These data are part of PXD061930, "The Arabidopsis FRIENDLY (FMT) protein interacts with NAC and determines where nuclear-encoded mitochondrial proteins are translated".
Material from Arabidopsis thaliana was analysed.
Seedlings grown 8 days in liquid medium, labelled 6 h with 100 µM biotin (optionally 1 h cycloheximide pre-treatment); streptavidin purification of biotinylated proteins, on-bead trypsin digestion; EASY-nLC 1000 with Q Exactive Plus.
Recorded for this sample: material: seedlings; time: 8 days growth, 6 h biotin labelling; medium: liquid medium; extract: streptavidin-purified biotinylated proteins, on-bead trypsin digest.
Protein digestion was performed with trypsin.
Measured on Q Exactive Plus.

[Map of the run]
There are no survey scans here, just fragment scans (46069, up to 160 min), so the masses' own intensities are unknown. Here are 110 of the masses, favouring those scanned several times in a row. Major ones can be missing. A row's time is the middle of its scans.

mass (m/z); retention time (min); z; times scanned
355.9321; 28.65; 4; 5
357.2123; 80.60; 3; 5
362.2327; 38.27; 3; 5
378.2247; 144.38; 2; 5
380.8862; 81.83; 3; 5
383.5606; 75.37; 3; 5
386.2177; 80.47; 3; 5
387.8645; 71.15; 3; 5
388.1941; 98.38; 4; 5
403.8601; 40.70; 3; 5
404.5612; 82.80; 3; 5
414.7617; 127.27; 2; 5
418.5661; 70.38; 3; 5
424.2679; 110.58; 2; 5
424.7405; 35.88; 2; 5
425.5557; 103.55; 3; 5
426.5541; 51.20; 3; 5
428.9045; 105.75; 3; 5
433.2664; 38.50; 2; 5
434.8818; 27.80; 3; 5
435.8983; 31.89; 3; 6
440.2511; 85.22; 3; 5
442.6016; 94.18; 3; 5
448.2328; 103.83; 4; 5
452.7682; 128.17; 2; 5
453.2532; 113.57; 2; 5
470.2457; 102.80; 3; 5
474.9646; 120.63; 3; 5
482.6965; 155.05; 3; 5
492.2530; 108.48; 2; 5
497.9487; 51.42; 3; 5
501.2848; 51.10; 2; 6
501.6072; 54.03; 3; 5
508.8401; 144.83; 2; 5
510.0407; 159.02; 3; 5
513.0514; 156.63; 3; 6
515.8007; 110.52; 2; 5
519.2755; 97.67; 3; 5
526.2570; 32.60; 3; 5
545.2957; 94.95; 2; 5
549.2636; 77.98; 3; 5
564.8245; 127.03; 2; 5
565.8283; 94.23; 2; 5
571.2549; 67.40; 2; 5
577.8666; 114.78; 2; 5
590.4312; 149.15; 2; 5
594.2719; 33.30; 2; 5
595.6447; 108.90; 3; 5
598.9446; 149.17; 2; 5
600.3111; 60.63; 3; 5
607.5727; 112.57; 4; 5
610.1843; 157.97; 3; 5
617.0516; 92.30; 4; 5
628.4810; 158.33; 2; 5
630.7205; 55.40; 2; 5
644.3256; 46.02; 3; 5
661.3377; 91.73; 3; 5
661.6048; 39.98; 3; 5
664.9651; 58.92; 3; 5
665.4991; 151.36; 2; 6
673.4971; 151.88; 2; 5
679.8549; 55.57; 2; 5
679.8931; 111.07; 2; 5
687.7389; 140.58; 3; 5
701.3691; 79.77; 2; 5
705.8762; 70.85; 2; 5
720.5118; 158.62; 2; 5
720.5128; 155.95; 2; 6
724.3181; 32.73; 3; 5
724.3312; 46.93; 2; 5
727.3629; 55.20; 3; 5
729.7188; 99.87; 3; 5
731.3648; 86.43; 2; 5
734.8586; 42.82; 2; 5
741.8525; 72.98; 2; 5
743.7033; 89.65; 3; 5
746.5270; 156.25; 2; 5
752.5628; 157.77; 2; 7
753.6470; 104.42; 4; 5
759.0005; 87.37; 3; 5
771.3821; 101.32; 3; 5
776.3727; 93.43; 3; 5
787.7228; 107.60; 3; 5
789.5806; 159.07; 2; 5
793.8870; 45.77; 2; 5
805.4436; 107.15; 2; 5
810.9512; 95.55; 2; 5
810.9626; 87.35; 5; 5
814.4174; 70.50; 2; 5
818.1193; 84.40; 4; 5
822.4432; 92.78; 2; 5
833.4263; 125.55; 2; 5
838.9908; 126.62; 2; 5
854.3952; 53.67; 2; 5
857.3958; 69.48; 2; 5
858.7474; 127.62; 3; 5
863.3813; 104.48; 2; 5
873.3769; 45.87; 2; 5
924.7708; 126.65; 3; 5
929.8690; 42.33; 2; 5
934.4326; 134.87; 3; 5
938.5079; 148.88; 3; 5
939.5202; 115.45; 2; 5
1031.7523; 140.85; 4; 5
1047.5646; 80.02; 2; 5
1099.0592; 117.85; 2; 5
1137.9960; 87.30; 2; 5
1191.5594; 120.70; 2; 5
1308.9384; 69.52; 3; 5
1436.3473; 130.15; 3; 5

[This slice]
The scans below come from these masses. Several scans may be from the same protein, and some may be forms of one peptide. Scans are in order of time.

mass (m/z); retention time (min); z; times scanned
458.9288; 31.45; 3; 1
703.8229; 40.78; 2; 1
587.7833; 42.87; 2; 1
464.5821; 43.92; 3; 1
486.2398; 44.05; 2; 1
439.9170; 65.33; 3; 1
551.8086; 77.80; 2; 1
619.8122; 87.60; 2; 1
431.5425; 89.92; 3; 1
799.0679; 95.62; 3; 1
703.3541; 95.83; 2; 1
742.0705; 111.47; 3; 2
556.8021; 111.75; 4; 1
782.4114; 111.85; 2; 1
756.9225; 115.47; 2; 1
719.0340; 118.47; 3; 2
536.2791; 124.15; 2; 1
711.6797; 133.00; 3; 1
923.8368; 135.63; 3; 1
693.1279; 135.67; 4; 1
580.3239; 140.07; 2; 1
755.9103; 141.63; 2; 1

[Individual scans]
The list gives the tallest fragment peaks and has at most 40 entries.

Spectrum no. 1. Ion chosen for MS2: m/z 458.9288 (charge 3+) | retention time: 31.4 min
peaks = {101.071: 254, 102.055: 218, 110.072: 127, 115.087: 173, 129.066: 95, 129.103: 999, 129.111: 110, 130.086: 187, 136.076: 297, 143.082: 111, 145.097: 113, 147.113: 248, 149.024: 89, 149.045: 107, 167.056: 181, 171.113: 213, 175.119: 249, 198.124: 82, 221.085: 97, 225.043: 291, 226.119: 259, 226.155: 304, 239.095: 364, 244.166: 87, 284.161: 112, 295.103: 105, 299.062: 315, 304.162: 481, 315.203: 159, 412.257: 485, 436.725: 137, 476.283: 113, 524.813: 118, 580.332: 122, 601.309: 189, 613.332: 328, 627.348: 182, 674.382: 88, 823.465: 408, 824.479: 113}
Best hit: TPQPKPVSQPPAK
Match confidence: very high, 99%
Could also be: nothing close
Peak labels: 147.113 -> y1, 315.203 -> y3, 412.257 -> y4, 627.348 -> y6, 823.465 -> y8, 476.283 -> y9++, 524.813 -> y10++, 129.103 -> y1-H2O, 130.086 -> y1-NH3, 580.332 -> y11-NH3++, 171.113 -> a2, 284.161 -> internal-PVS, 101.071 -> Q immonium

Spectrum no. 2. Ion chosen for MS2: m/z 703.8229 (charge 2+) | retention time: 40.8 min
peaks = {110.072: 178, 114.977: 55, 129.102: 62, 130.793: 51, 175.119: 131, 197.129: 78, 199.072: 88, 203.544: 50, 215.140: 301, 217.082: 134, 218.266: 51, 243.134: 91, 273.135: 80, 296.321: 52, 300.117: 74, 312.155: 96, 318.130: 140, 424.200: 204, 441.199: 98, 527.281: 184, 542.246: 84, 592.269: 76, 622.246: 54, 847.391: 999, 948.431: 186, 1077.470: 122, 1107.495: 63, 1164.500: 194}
Best hit: ELSETPSAQSSDR
Match confidence: very high, 99%
Could also be: nothing close
Peak labels: 175.119 -> y1, 592.269 -> y5, 847.391 -> y8, 424.200 -> y8++, 948.431 -> y9, 1077.470 -> y10, 1164.500 -> y11, 243.134 -> b2, 312.155 -> b3-H2O, 441.199 -> b4-H2O, 542.246 -> b5-H2O, 215.140 -> a2, 199.072 -> internal-SE-H2O, 217.082 -> internal-SE, 300.117 -> internal-SET-H2O, 318.130 -> internal-SET

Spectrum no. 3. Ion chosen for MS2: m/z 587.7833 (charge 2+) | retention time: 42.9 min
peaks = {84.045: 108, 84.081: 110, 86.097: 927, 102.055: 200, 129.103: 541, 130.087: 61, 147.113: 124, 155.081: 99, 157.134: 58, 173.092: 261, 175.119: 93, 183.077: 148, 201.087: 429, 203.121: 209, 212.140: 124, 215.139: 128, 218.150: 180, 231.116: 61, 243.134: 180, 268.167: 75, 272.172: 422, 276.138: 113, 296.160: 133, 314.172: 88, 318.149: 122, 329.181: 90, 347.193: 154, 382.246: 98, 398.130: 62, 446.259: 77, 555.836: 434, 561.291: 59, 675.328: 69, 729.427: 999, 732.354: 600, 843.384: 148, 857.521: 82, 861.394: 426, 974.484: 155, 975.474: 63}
Best hit: EALEGNDVEAK
Match confidence: very high, 99%
Could also be: nothing close
Peak labels: 147.113 -> y1, 218.150 -> y2, 347.193 -> y3, 446.259 -> y4, 561.291 -> y5, 675.328 -> y6, 732.354 -> y7, 861.394 -> y8, 974.484 -> y9, 201.087 -> b2, 314.172 -> b3, 129.103 -> y1-H2O, 130.087 -> y1-NH3, 329.181 -> y3-H2O, 843.384 -> y8-H2O, 183.077 -> b2-H2O, 296.160 -> b3-H2O, 102.055 -> a1, 173.092 -> a2, 215.139 -> internal-LE-CO, 243.134 -> internal-LE, 84.045 -> E-H2O immonium, 84.081 -> K-NH3 immonium, 86.097 -> L/I immonium

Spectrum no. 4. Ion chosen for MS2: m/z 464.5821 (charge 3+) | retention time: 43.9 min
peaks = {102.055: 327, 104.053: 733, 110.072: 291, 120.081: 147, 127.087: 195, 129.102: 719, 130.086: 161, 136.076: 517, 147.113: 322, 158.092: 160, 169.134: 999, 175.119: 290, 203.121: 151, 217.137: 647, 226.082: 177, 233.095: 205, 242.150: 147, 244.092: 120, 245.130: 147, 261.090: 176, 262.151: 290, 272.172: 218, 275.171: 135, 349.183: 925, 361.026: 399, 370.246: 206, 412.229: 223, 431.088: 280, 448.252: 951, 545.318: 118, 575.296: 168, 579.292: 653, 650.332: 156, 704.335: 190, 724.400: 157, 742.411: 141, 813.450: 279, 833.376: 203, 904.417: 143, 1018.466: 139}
Best hit: KIQPTSSAMVSSR
Match confidence: very high, 99%
Could also be: nothing close
Peak labels: 175.119 -> y1, 262.151 -> y2, 349.183 -> y3, 448.252 -> y4, 579.292 -> y5, 650.332 -> y6, 370.246 -> b3, 742.411 -> b7, 813.450 -> b8, 158.092 -> y1-NH3, 724.400 -> b7-H2O, 104.053 -> M immonium
Looks chimeric with: LMENAEEYHQK [z=3] - 147.113 -> y1, 245.130 -> b2, 275.171 -> y2, 412.229 -> y3, 575.296 -> y4, 704.335 -> y5, 833.376 -> y6, 904.417 -> y7, 1018.466 -> y8

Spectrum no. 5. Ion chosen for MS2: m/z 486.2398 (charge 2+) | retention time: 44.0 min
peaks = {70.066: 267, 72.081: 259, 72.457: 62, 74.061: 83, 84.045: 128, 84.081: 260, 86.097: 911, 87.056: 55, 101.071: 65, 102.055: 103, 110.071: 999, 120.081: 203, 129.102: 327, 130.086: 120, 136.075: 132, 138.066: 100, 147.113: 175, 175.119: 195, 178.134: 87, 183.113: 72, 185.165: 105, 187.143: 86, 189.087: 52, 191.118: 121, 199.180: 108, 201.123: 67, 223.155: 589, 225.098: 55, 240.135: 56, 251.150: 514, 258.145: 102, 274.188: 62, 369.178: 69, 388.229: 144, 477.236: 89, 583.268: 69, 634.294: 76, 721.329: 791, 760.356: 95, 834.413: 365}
Best hit: HLSMDNVR
Match confidence: very high, 99%
Could also be: nothing close
Peak labels: 175.119 -> y1, 274.188 -> y2, 388.229 -> y3, 634.294 -> y5, 721.329 -> y6, 834.413 -> y7, 251.150 -> b2, 223.155 -> a2, 477.236 -> precursor-H2O++, 183.113 -> internal-LS-H2O, 201.123 -> internal-LS, 72.081 -> V immonium, 86.097 -> L/I immonium, 87.056 -> N immonium, 110.071 -> H immonium

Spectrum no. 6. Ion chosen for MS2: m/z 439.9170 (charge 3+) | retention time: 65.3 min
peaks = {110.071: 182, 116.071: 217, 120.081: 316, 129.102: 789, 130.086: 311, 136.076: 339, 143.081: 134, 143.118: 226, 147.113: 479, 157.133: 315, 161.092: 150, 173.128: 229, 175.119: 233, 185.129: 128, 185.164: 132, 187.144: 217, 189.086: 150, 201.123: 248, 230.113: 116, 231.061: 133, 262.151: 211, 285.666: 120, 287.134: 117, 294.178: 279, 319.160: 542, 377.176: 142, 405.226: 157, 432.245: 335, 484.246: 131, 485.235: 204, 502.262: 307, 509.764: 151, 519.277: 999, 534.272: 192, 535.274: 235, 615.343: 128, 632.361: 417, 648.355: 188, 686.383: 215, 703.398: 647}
Best hit: SKTQGIALSLGDK
Match confidence: very high, 99%
Could also be: nothing close
Peak labels: 147.113 -> y1, 319.160 -> y3, 432.245 -> y4, 519.277 -> y5, 632.361 -> y6, 703.398 -> y7, 502.262 -> b5, 615.343 -> b6, 686.383 -> b7, 129.102 -> y1-H2O, 130.086 -> y1-NH3, 484.246 -> b5-H2O, 485.235 -> b5-NH3, 157.133 -> internal-IA-CO, 173.128 -> internal-LS-CO, 185.129 -> internal-IA, 201.123 -> internal-LS, 230.113 -> internal-TQ, 287.134 -> internal-TQG

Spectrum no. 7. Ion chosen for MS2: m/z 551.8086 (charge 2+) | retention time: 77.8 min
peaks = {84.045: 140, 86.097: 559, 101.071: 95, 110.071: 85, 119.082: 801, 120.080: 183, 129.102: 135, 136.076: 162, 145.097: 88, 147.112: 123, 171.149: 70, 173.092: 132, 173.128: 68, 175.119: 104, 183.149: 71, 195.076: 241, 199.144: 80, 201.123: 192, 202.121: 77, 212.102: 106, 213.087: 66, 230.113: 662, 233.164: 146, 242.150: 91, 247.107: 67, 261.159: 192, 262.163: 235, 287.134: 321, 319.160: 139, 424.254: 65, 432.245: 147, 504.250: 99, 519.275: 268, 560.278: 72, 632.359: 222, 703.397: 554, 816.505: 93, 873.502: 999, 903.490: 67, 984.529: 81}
Compared with scan 6, the neutral mass is about 215.13 Da lighter. The peaks in common include scan 6's y1, y3, y4, y5, y6 and y7. Moved by the same mass: that scan's b5 to 287.134 (b3 here).
Best hit: TQGIALSLGDK
Match confidence: very high, 99%
Could also be: nothing close
Peak labels: 147.112 -> y1, 319.160 -> y3, 432.245 -> y4, 519.275 -> y5, 632.359 -> y6, 703.397 -> y7, 873.502 -> y9, 230.113 -> b2, 287.134 -> b3, 129.102 -> y1-H2O, 984.529 -> y10-NH3, 212.102 -> b2-H2O, 213.087 -> b2-NH3, 202.121 -> a2, 173.128 -> internal-LS-CO, 201.123 -> internal-LS, 242.150 -> internal-GIA, 84.045 -> Q-NH3 immonium, 86.097 -> L/I immonium, 101.071 -> Q immonium

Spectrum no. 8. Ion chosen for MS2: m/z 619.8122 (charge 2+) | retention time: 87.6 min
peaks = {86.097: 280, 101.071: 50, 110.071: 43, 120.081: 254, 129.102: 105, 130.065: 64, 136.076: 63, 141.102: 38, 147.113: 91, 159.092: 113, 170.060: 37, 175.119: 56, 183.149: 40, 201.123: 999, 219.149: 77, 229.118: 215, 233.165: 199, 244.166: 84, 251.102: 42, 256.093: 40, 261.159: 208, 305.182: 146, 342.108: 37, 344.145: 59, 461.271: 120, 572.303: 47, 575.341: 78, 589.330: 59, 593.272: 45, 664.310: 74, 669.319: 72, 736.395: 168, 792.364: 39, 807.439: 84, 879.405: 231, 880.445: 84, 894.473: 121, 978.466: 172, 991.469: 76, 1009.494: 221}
Best hit: FLVSQAMSEAR
Match confidence: high, 95%
Could also be: nothing close
Peak labels: 175.119 -> y1, 593.272 -> y5, 664.310 -> y6, 792.364 -> y7, 879.405 -> y8, 978.466 -> y9, 261.159 -> b2, 233.165 -> a2, 86.097 -> L/I immonium, 101.071 -> Q immonium, 120.081 -> F immonium
Looks chimeric with: DIDSAFQGVGTK [z=2] - 147.113 -> y1, 229.118 -> b2, 305.182 -> y3, 344.145 -> b3, 461.271 -> y5, 589.330 -> y6, 736.395 -> y7, 807.439 -> y8, 894.473 -> y9, 1009.494 -> y10

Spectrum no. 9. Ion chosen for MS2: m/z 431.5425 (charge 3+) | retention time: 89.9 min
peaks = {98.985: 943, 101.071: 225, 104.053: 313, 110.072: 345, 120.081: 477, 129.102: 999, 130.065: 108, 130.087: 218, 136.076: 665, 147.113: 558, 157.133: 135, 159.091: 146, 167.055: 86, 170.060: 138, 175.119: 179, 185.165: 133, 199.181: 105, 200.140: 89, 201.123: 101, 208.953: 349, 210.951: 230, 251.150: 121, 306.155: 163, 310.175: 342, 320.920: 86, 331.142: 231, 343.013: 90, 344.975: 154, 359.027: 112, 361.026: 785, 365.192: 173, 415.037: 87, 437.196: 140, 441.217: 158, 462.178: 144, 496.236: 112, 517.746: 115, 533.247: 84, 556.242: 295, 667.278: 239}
Best hit: NLHMLQDMYK
Match confidence: very high, 99%
Could also be: nothing close
Peak labels: 147.113 -> y1, 310.175 -> y2, 441.217 -> y3, 556.242 -> y4, 533.247 -> y8++, 365.192 -> b3, 496.236 -> b4, 129.102 -> y1-H2O, 130.087 -> y1-NH3, 667.278 -> y5-NH3, 200.140 -> a2, 101.071 -> Q immonium, 104.053 -> M immonium, 110.072 -> H immonium, 136.076 -> Y immonium

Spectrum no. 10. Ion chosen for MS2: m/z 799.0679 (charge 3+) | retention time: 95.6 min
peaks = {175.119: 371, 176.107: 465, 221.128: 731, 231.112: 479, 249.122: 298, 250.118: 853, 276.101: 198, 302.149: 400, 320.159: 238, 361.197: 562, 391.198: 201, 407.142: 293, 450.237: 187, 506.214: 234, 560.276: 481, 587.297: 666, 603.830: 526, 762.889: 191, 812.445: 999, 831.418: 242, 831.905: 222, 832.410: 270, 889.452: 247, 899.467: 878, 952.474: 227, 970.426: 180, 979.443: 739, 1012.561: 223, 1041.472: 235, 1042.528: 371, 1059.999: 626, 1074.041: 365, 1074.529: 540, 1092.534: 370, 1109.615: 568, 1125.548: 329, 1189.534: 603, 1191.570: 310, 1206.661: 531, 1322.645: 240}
Best hit: FTAATLEHGM[Oxidation]NPPISPKPEWR
Match confidence: very high, 99%
Could also be: nothing close
Peak labels: 175.119 -> y1, 361.197 -> y2, 587.297 -> y4, 812.445 -> y6, 899.467 -> y7, 450.237 -> y7++, 1012.561 -> y8, 1109.615 -> y9, 1206.661 -> y10, 603.830 -> y10++, 762.889 -> y13++, 831.418 -> y14++, 952.474 -> y16++, 1074.041 -> y19++, 249.122 -> b2, 320.159 -> b3, 391.198 -> b4, 1189.534 -> b11, 231.112 -> b2-H2O, 302.149 -> b3-H2O, 831.905 -> b16-H2O++, 221.128 -> a2, 832.410 -> b16-H2O++ 13C

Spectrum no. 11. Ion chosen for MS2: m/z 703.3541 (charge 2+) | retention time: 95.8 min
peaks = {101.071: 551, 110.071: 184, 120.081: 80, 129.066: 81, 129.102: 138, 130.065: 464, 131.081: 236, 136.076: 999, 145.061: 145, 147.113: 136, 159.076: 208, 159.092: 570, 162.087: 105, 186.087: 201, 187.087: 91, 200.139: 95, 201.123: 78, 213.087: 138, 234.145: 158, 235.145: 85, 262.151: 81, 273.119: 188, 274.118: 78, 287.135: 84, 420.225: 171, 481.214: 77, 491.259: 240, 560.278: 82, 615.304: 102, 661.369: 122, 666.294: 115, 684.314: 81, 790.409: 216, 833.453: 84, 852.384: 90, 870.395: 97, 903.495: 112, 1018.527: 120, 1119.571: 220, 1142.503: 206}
Best hit: SAQTDIEAVAWSK
Match confidence: very high, 99%
Could also be: nothing close
Peak labels: 147.113 -> y1, 234.145 -> y2, 420.225 -> y3, 491.259 -> y4, 661.369 -> y6, 790.409 -> y7, 903.495 -> y8, 1018.527 -> y9, 1119.571 -> y10, 159.076 -> b2, 287.135 -> b3, 129.102 -> y1-H2O, 615.304 -> y11-H2O++, 131.081 -> a2, 101.071 -> Q immonium, 159.092 -> W immonium

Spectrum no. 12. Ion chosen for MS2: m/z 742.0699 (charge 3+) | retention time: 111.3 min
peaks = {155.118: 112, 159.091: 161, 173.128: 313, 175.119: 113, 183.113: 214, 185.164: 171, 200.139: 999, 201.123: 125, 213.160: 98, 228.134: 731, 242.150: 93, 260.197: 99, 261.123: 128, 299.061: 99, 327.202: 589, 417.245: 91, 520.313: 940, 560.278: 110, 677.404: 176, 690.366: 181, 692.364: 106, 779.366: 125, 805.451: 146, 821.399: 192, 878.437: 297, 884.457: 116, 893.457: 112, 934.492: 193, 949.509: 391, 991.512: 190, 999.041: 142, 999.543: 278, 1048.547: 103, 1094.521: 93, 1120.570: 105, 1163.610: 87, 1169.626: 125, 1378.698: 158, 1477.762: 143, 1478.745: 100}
Best hit: NLVLQTAGHKDLLEGDPYLK
Match confidence: high, 90%
Could also be: nothing close
Peak labels: 260.197 -> y2, 520.313 -> y4, 692.364 -> y6, 821.399 -> y7, 934.492 -> y8, 949.509 -> y17++, 999.041 -> y18++, 228.134 -> b2, 327.202 -> b3, 884.457 -> y16-NH3++, 200.139 -> a2, 185.164 -> internal-LV-CO, 213.160 -> internal-LV, 242.150 -> internal-LQ, 261.123 -> internal-PY, 999.543 -> y18++ 13C

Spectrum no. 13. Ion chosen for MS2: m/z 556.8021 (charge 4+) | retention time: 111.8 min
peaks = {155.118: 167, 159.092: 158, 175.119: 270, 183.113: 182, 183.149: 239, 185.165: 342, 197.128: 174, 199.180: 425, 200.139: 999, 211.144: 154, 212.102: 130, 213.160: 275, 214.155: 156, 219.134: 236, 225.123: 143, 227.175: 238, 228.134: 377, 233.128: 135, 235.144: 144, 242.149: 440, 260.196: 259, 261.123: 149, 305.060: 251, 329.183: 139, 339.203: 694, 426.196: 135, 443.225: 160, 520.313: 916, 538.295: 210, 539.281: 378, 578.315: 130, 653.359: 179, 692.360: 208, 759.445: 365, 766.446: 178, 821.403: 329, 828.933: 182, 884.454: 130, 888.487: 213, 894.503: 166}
The same neutral mass as scan 12, in a different charge state and at about the same time. Recurring here: scan 12's b2, y2, y4, y6 and y7.
Best hit: NLVLQTAGHKDLLEGDPYLK
Match confidence: high, 90%
Could also be: nothing close
Peak labels: 260.196 -> y2, 520.313 -> y4, 692.360 -> y6, 821.403 -> y7, 828.933 -> y15++, 228.134 -> b2, 884.454 -> y16-NH3++, 200.139 -> a2

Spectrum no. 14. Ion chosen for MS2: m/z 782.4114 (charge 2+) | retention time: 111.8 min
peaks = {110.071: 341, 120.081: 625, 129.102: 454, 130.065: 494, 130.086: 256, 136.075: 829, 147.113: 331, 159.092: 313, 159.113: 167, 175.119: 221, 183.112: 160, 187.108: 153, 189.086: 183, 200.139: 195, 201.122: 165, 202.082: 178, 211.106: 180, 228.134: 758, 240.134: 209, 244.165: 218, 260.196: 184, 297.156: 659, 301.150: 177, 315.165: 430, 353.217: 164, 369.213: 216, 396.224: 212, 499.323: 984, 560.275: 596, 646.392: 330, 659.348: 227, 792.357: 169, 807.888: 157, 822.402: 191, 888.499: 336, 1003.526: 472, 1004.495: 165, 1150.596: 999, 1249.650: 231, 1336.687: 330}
Best hit: INSVFDNQFPAAIK
Match confidence: very high, 99%
Could also be: nothing close
Peak labels: 147.113 -> y1, 260.196 -> y2, 499.323 -> y5, 646.392 -> y6, 888.499 -> y8, 1003.526 -> y9, 1150.596 -> y10, 1249.650 -> y11, 1336.687 -> y12, 228.134 -> b2, 315.165 -> b3, 129.102 -> y1-H2O, 130.086 -> y1-NH3, 211.106 -> b2-NH3, 297.156 -> b3-H2O, 396.224 -> b4-H2O, 200.139 -> a2, 159.113 -> internal-SV-CO, 187.108 -> internal-SV, 202.082 -> internal-NS, 240.134 -> internal-PAA, 301.150 -> internal-NSV, 353.217 -> internal-PAAI, 120.081 -> F immonium

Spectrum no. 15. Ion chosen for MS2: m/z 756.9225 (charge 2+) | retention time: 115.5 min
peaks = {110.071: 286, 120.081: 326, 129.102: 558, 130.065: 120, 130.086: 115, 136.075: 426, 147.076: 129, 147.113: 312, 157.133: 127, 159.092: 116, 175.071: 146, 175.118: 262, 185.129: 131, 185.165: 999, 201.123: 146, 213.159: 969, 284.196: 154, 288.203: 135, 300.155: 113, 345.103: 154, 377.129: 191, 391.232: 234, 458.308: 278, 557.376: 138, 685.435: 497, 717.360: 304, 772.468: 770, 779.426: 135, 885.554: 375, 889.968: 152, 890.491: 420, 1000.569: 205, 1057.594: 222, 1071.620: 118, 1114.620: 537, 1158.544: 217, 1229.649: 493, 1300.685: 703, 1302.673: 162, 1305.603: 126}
Best hit: VLADGGDLSGAVGILR
Match confidence: very high, 99%
Could also be: nothing close
Peak labels: 175.118 -> y1, 288.203 -> y2, 458.308 -> y4, 557.376 -> y5, 685.435 -> y7, 772.468 -> y8, 885.554 -> y9, 1000.569 -> y10, 1057.594 -> y11, 1114.620 -> y12, 1229.649 -> y13, 1300.685 -> y14, 213.159 -> b2, 284.196 -> b3, 185.165 -> a2, 157.133 -> internal-LA-CO, 185.129 -> internal-LA, 201.123 -> internal-LS, 300.155 -> internal-LAD, 345.103 -> internal-DGGD

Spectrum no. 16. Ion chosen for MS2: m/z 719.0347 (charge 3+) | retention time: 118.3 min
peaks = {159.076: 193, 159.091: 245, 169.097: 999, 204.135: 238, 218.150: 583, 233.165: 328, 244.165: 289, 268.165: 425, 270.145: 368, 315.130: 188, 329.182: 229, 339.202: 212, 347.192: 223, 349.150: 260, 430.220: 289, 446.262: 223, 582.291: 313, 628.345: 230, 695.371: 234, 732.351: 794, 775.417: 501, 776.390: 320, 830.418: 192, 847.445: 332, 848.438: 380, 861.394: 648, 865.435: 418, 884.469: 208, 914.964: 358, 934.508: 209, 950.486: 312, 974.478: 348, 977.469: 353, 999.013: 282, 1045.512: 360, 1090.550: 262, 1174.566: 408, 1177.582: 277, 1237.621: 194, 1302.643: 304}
Relative to scan 3, this peptide measures about 980.53 Da heavier. The peaks in common include scan 3's y2, y3, y4, y7, y8 and y9.
Best hit: GTPAVANEIKEALEGNDVEAK
Match confidence: very high, 99%
Could also be: nothing close
Peak labels: 218.150 -> y2, 347.192 -> y3, 446.262 -> y4, 732.351 -> y7, 861.394 -> y8, 974.478 -> y9, 1045.512 -> y10, 1174.566 -> y11, 1302.643 -> y12, 865.435 -> y16++, 914.964 -> y17++, 950.486 -> y18++, 999.013 -> y19++, 159.076 -> b2, 329.182 -> y3-H2O, 169.097 -> internal-PA, 268.165 -> internal-PAV, 270.145 -> internal-TPA, 315.130 -> internal-ANE, 339.202 -> internal-PAVA, 582.291 -> internal-PAVANE

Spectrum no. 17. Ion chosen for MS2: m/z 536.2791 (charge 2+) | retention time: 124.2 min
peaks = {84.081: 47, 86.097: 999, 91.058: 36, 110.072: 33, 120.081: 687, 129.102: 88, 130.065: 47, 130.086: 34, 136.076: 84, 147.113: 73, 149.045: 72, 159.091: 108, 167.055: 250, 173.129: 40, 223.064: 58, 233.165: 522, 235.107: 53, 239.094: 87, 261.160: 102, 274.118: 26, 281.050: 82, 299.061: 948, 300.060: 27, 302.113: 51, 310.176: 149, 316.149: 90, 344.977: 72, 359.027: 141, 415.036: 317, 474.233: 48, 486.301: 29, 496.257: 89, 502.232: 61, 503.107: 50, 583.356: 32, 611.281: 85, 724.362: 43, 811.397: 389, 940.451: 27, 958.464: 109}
Best hit: LFSIDWYK
Match confidence: very high, 99%
Could also be: nothing close
Peak labels: 147.113 -> y1, 310.176 -> y2, 496.257 -> y3, 611.281 -> y4, 724.362 -> y5, 811.397 -> y6, 958.464 -> y7, 261.160 -> b2, 129.102 -> y1-H2O, 130.086 -> y1-NH3, 940.451 -> y7-H2O, 233.165 -> a2, 235.107 -> internal-FS, 274.118 -> internal-DW-CO, 302.113 -> internal-DW, 316.149 -> internal-SID, 502.232 -> internal-SIDW, 84.081 -> K-NH3 immonium, 86.097 -> L/I immonium, 120.081 -> F immonium, 136.076 -> Y immonium, 159.091 -> W immonium

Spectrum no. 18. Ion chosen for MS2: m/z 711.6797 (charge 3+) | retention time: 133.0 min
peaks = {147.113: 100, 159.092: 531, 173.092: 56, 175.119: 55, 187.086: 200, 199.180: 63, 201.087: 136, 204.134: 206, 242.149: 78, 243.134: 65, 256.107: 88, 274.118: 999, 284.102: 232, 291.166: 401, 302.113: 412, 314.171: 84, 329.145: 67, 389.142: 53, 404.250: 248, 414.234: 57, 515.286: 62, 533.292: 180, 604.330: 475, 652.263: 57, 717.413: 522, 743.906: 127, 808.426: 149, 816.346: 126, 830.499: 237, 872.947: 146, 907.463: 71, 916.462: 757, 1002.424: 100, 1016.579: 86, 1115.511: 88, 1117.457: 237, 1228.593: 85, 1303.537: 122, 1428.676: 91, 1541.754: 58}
Best hit: DWSEEGRQEWLLAELSGK
Match confidence: very high, 99%
Could also be: nothing close
Peak labels: 147.113 -> y1, 204.134 -> y2, 291.166 -> y3, 404.250 -> y4, 533.292 -> y5, 604.330 -> y6, 717.413 -> y7, 830.499 -> y8, 1016.579 -> y9, 743.906 -> y13++, 808.426 -> y14++, 872.947 -> y15++, 916.462 -> y16++, 302.113 -> b2, 389.142 -> b3, 1117.457 -> b9, 1303.537 -> b10, 515.286 -> y5-H2O, 907.463 -> y16-H2O++, 284.102 -> b2-H2O, 274.118 -> a2, 173.092 -> internal-AE-CO, 201.087 -> internal-AE, 243.134 -> internal-EL, 314.171 -> internal-LAE, 159.092 -> W immonium

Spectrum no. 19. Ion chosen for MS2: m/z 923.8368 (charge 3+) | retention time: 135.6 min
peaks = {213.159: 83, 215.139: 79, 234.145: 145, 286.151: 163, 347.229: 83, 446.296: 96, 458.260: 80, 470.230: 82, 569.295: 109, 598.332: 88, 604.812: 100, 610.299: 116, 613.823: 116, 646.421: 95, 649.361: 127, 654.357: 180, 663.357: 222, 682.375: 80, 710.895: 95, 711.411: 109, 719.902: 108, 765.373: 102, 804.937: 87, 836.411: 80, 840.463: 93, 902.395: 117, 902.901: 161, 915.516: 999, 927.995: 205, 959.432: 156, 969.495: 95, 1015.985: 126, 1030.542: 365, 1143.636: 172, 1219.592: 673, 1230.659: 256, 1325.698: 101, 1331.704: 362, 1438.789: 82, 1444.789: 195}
Best hit: REPSKLEELGSVLTSLDPGDSIVISK
Match confidence: very high, 99%
Could also be: nothing close
Peak labels: 234.145 -> y2, 347.229 -> y3, 446.296 -> y4, 646.421 -> y6, 915.516 -> y9, 458.260 -> y9++, 1030.542 -> y10, 1143.636 -> y11, 1230.659 -> y12, 1331.704 -> y13, 1444.789 -> y14, 286.151 -> b2, 470.230 -> b4, 598.332 -> b5, 711.411 -> b6, 840.463 -> b7, 969.495 -> b8, 613.823 -> b11++, 1325.698 -> b12, 663.357 -> b12++, 1438.789 -> b13, 719.902 -> b13++, 927.995 -> b17++, 215.139 -> y4-NH3++, 604.812 -> b11-H2O++, 654.357 -> b12-H2O++, 710.895 -> b13-H2O++, 804.937 -> b15-H2O++, 213.159 -> internal-VL, 569.295 -> internal-PGDSIV

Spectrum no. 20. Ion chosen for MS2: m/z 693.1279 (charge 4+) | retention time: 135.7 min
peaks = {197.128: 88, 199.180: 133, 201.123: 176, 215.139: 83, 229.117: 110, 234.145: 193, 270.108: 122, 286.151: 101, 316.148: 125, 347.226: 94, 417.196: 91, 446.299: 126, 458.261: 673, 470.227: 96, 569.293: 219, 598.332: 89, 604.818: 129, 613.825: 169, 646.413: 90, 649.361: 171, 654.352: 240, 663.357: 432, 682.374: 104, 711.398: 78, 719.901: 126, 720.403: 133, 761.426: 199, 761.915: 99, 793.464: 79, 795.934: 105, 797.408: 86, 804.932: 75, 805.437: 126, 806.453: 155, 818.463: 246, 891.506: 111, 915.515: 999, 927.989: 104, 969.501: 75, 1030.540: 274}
The same neutral mass as scan 19, at another charge and at about the same time. Shared peaks include scan 19's b17++, y2, y3, y4, y6, y9, y9++ and y10.
Best hit: REPSKLEELGSVLTSLDPGDSIVISK
Match confidence: very high, 99%
Could also be: nothing close
Peak labels: 234.145 -> y2, 347.226 -> y3, 446.299 -> y4, 646.413 -> y6, 818.463 -> y8, 915.515 -> y9, 458.261 -> y9++, 1030.540 -> y10, 286.151 -> b2, 598.332 -> b5, 969.501 -> b8, 613.825 -> b11++, 663.357 -> b12++, 719.901 -> b13++, 927.989 -> b17++, 215.139 -> y4-NH3++, 604.818 -> b11-H2O++, 654.352 -> b12-H2O++, 761.915 -> b14-NH3++, 804.932 -> b15-H2O++, 201.123 -> internal-SL, 229.117 -> internal-LD, 270.108 -> internal-DPG, 316.148 -> internal-SLD, 417.196 -> internal-TSLD, 470.227 -> internal-PGDSI, 569.293 -> internal-PGDSIV, 720.403 -> b13++ 13C, 805.437 -> b15-H2O++ 13C

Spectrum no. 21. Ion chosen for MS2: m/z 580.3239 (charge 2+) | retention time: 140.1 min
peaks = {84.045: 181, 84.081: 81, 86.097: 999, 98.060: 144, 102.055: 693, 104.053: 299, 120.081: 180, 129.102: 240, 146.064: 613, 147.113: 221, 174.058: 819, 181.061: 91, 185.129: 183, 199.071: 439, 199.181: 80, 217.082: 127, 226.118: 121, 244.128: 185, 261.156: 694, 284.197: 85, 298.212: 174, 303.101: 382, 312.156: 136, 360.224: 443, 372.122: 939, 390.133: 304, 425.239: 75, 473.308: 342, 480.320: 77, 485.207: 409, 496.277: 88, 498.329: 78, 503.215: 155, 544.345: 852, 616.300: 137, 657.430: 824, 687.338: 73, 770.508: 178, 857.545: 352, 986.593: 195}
Best hit: [Acetyl]-MESLIALVNK
Match confidence: very high, 99%
Could also be: nothing close
Peak labels: 147.113 -> y1, 261.156 -> y2, 360.224 -> y3, 473.308 -> y4, 544.345 -> y5, 657.430 -> y6, 770.508 -> y7, 857.545 -> y8, 986.593 -> y9, 174.058 -> b1, 303.101 -> b2, 390.133 -> b3, 503.215 -> b4, 616.300 -> b5, 687.338 -> b6, 129.102 -> y1-H2O, 244.128 -> y2-NH3, 372.122 -> b3-H2O, 485.207 -> b4-H2O, 146.064 -> a1, 185.129 -> internal-IA, 199.071 -> internal-ES-H2O, 217.082 -> internal-ES, 284.197 -> internal-ALV, 298.212 -> internal-LIA, 84.045 -> E-H2O immonium, 84.081 -> K-NH3 immonium, 86.097 -> L/I immonium, 102.055 -> E immonium, 104.053 -> M immonium

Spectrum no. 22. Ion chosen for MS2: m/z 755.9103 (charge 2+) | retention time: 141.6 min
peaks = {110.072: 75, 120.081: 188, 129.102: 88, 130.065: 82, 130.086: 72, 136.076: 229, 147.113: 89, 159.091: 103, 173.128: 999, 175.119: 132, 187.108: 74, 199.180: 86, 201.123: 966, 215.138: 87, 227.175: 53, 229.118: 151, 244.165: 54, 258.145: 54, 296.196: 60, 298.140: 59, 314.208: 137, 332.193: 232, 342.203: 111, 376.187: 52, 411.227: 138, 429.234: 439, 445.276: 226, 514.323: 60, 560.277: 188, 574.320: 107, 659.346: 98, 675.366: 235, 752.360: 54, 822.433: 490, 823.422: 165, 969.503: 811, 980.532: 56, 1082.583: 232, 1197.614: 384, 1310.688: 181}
Best hit: SLLDIFFTELGQK
Match confidence: very high, 99%
Could also be: nothing close
Peak labels: 147.113 -> y1, 332.193 -> y3, 445.276 -> y4, 574.320 -> y5, 675.366 -> y6, 822.433 -> y7, 969.503 -> y8, 1082.583 -> y9, 1197.614 -> y10, 1310.688 -> y11, 201.123 -> b2, 314.208 -> b3, 429.234 -> b4, 129.102 -> y1-H2O, 130.086 -> y1-NH3, 258.145 -> y2-NH3, 296.196 -> b3-H2O, 411.227 -> b4-H2O, 173.128 -> a2, 199.180 -> internal-LL-CO, 227.175 -> internal-LL, 229.118 -> internal-LD, 342.203 -> internal-LLD, 376.187 -> internal-DIF, 120.081 -> F immonium

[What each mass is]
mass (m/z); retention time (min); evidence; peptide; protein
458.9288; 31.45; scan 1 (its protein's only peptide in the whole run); TPQPKPVSQPPAK; Uncharacterized protein (A0A5S9X244) (rests on one peptide)
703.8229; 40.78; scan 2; ELSETPSAQSSDR; hypothetical protein (A0A7G2DR37)
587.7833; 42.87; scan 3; EALEGNDVEAK; At4g31480 (or a close relative)
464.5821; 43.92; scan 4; KIQPTSSAMVSSR; At4g31480 (or a close relative)
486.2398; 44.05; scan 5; HLSMDNVR; DRP1B
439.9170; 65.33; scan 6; SKTQGIALSLGDK; At4g31480 (or a close relative)
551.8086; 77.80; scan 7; TQGIALSLGDK; At4g31480 (or a close relative)
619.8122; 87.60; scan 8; FLVSQAMSEAR; hypothetical protein (A0A7G2DR37)
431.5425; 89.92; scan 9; NLHMLQDMYK; PPC3
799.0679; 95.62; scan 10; FTAATLEHGM[Oxidation]NPPISPKPEWR; PPC3
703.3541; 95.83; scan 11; SAQTDIEAVAWSK; DRP1B
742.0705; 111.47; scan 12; NLVLQTAGHKDLLEGDPYLK; PPC3
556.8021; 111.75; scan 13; NLVLQTAGHKDLLEGDPYLK; PPC3
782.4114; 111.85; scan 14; INSVFDNQFPAAIK; DRP1B
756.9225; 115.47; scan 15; VLADGGDLSGAVGILR; hypothetical protein (A0A7G2DR37)
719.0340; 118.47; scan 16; GTPAVANEIKEALEGNDVEAK; At4g31480 (or a close relative)
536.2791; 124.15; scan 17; LFSIDWYK; PPC3
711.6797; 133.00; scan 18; DWSEEGRQEWLLAELSGK; PPC3
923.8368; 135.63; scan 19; REPSKLEELGSVLTSLDPGDSIVISK; PPC3
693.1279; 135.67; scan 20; REPSKLEELGSVLTSLDPGDSIVISK; PPC3
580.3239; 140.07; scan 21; [Acetyl]-MESLIALVNK; DRP1B
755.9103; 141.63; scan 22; SLLDIFFTELGQK; DRP1B

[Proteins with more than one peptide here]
- Scans 2, 8 and 15: 3 peptides of hypothetical protein (AT9943_LOCUS644, A0A7G2DR37). These scans cover residues 2437-2463 and 2468-2480 of its 2569 residues.
- Scans 3, 4, 6, 7 and 16: 5 peptides of Coatomer subunit beta-1 (At4g31480, Q9SV21). These scans cover residues 14-34, 498-510 and 927-939 of its 948 residues. Each could also come from a close relative.
- Scans 5, 11, 14, 21 and 22: 5 peptides of Phragmoplastin DRP1B (DRP1B, Q84XF3). These scans cover residues 1-10, 360-373, 380-387, 555-567 and 598-610 of its 610 residues.
- Scans 9, 10, 12, 13, 17, 18, 19 and 20: 6 peptides of Phosphoenolpyruvate carboxylase 3 (PPC3, Q84VW9). These scans cover residues 71-96, 477-494, 578-585, 691-711, 805-814 and 866-885 of its 968 residues.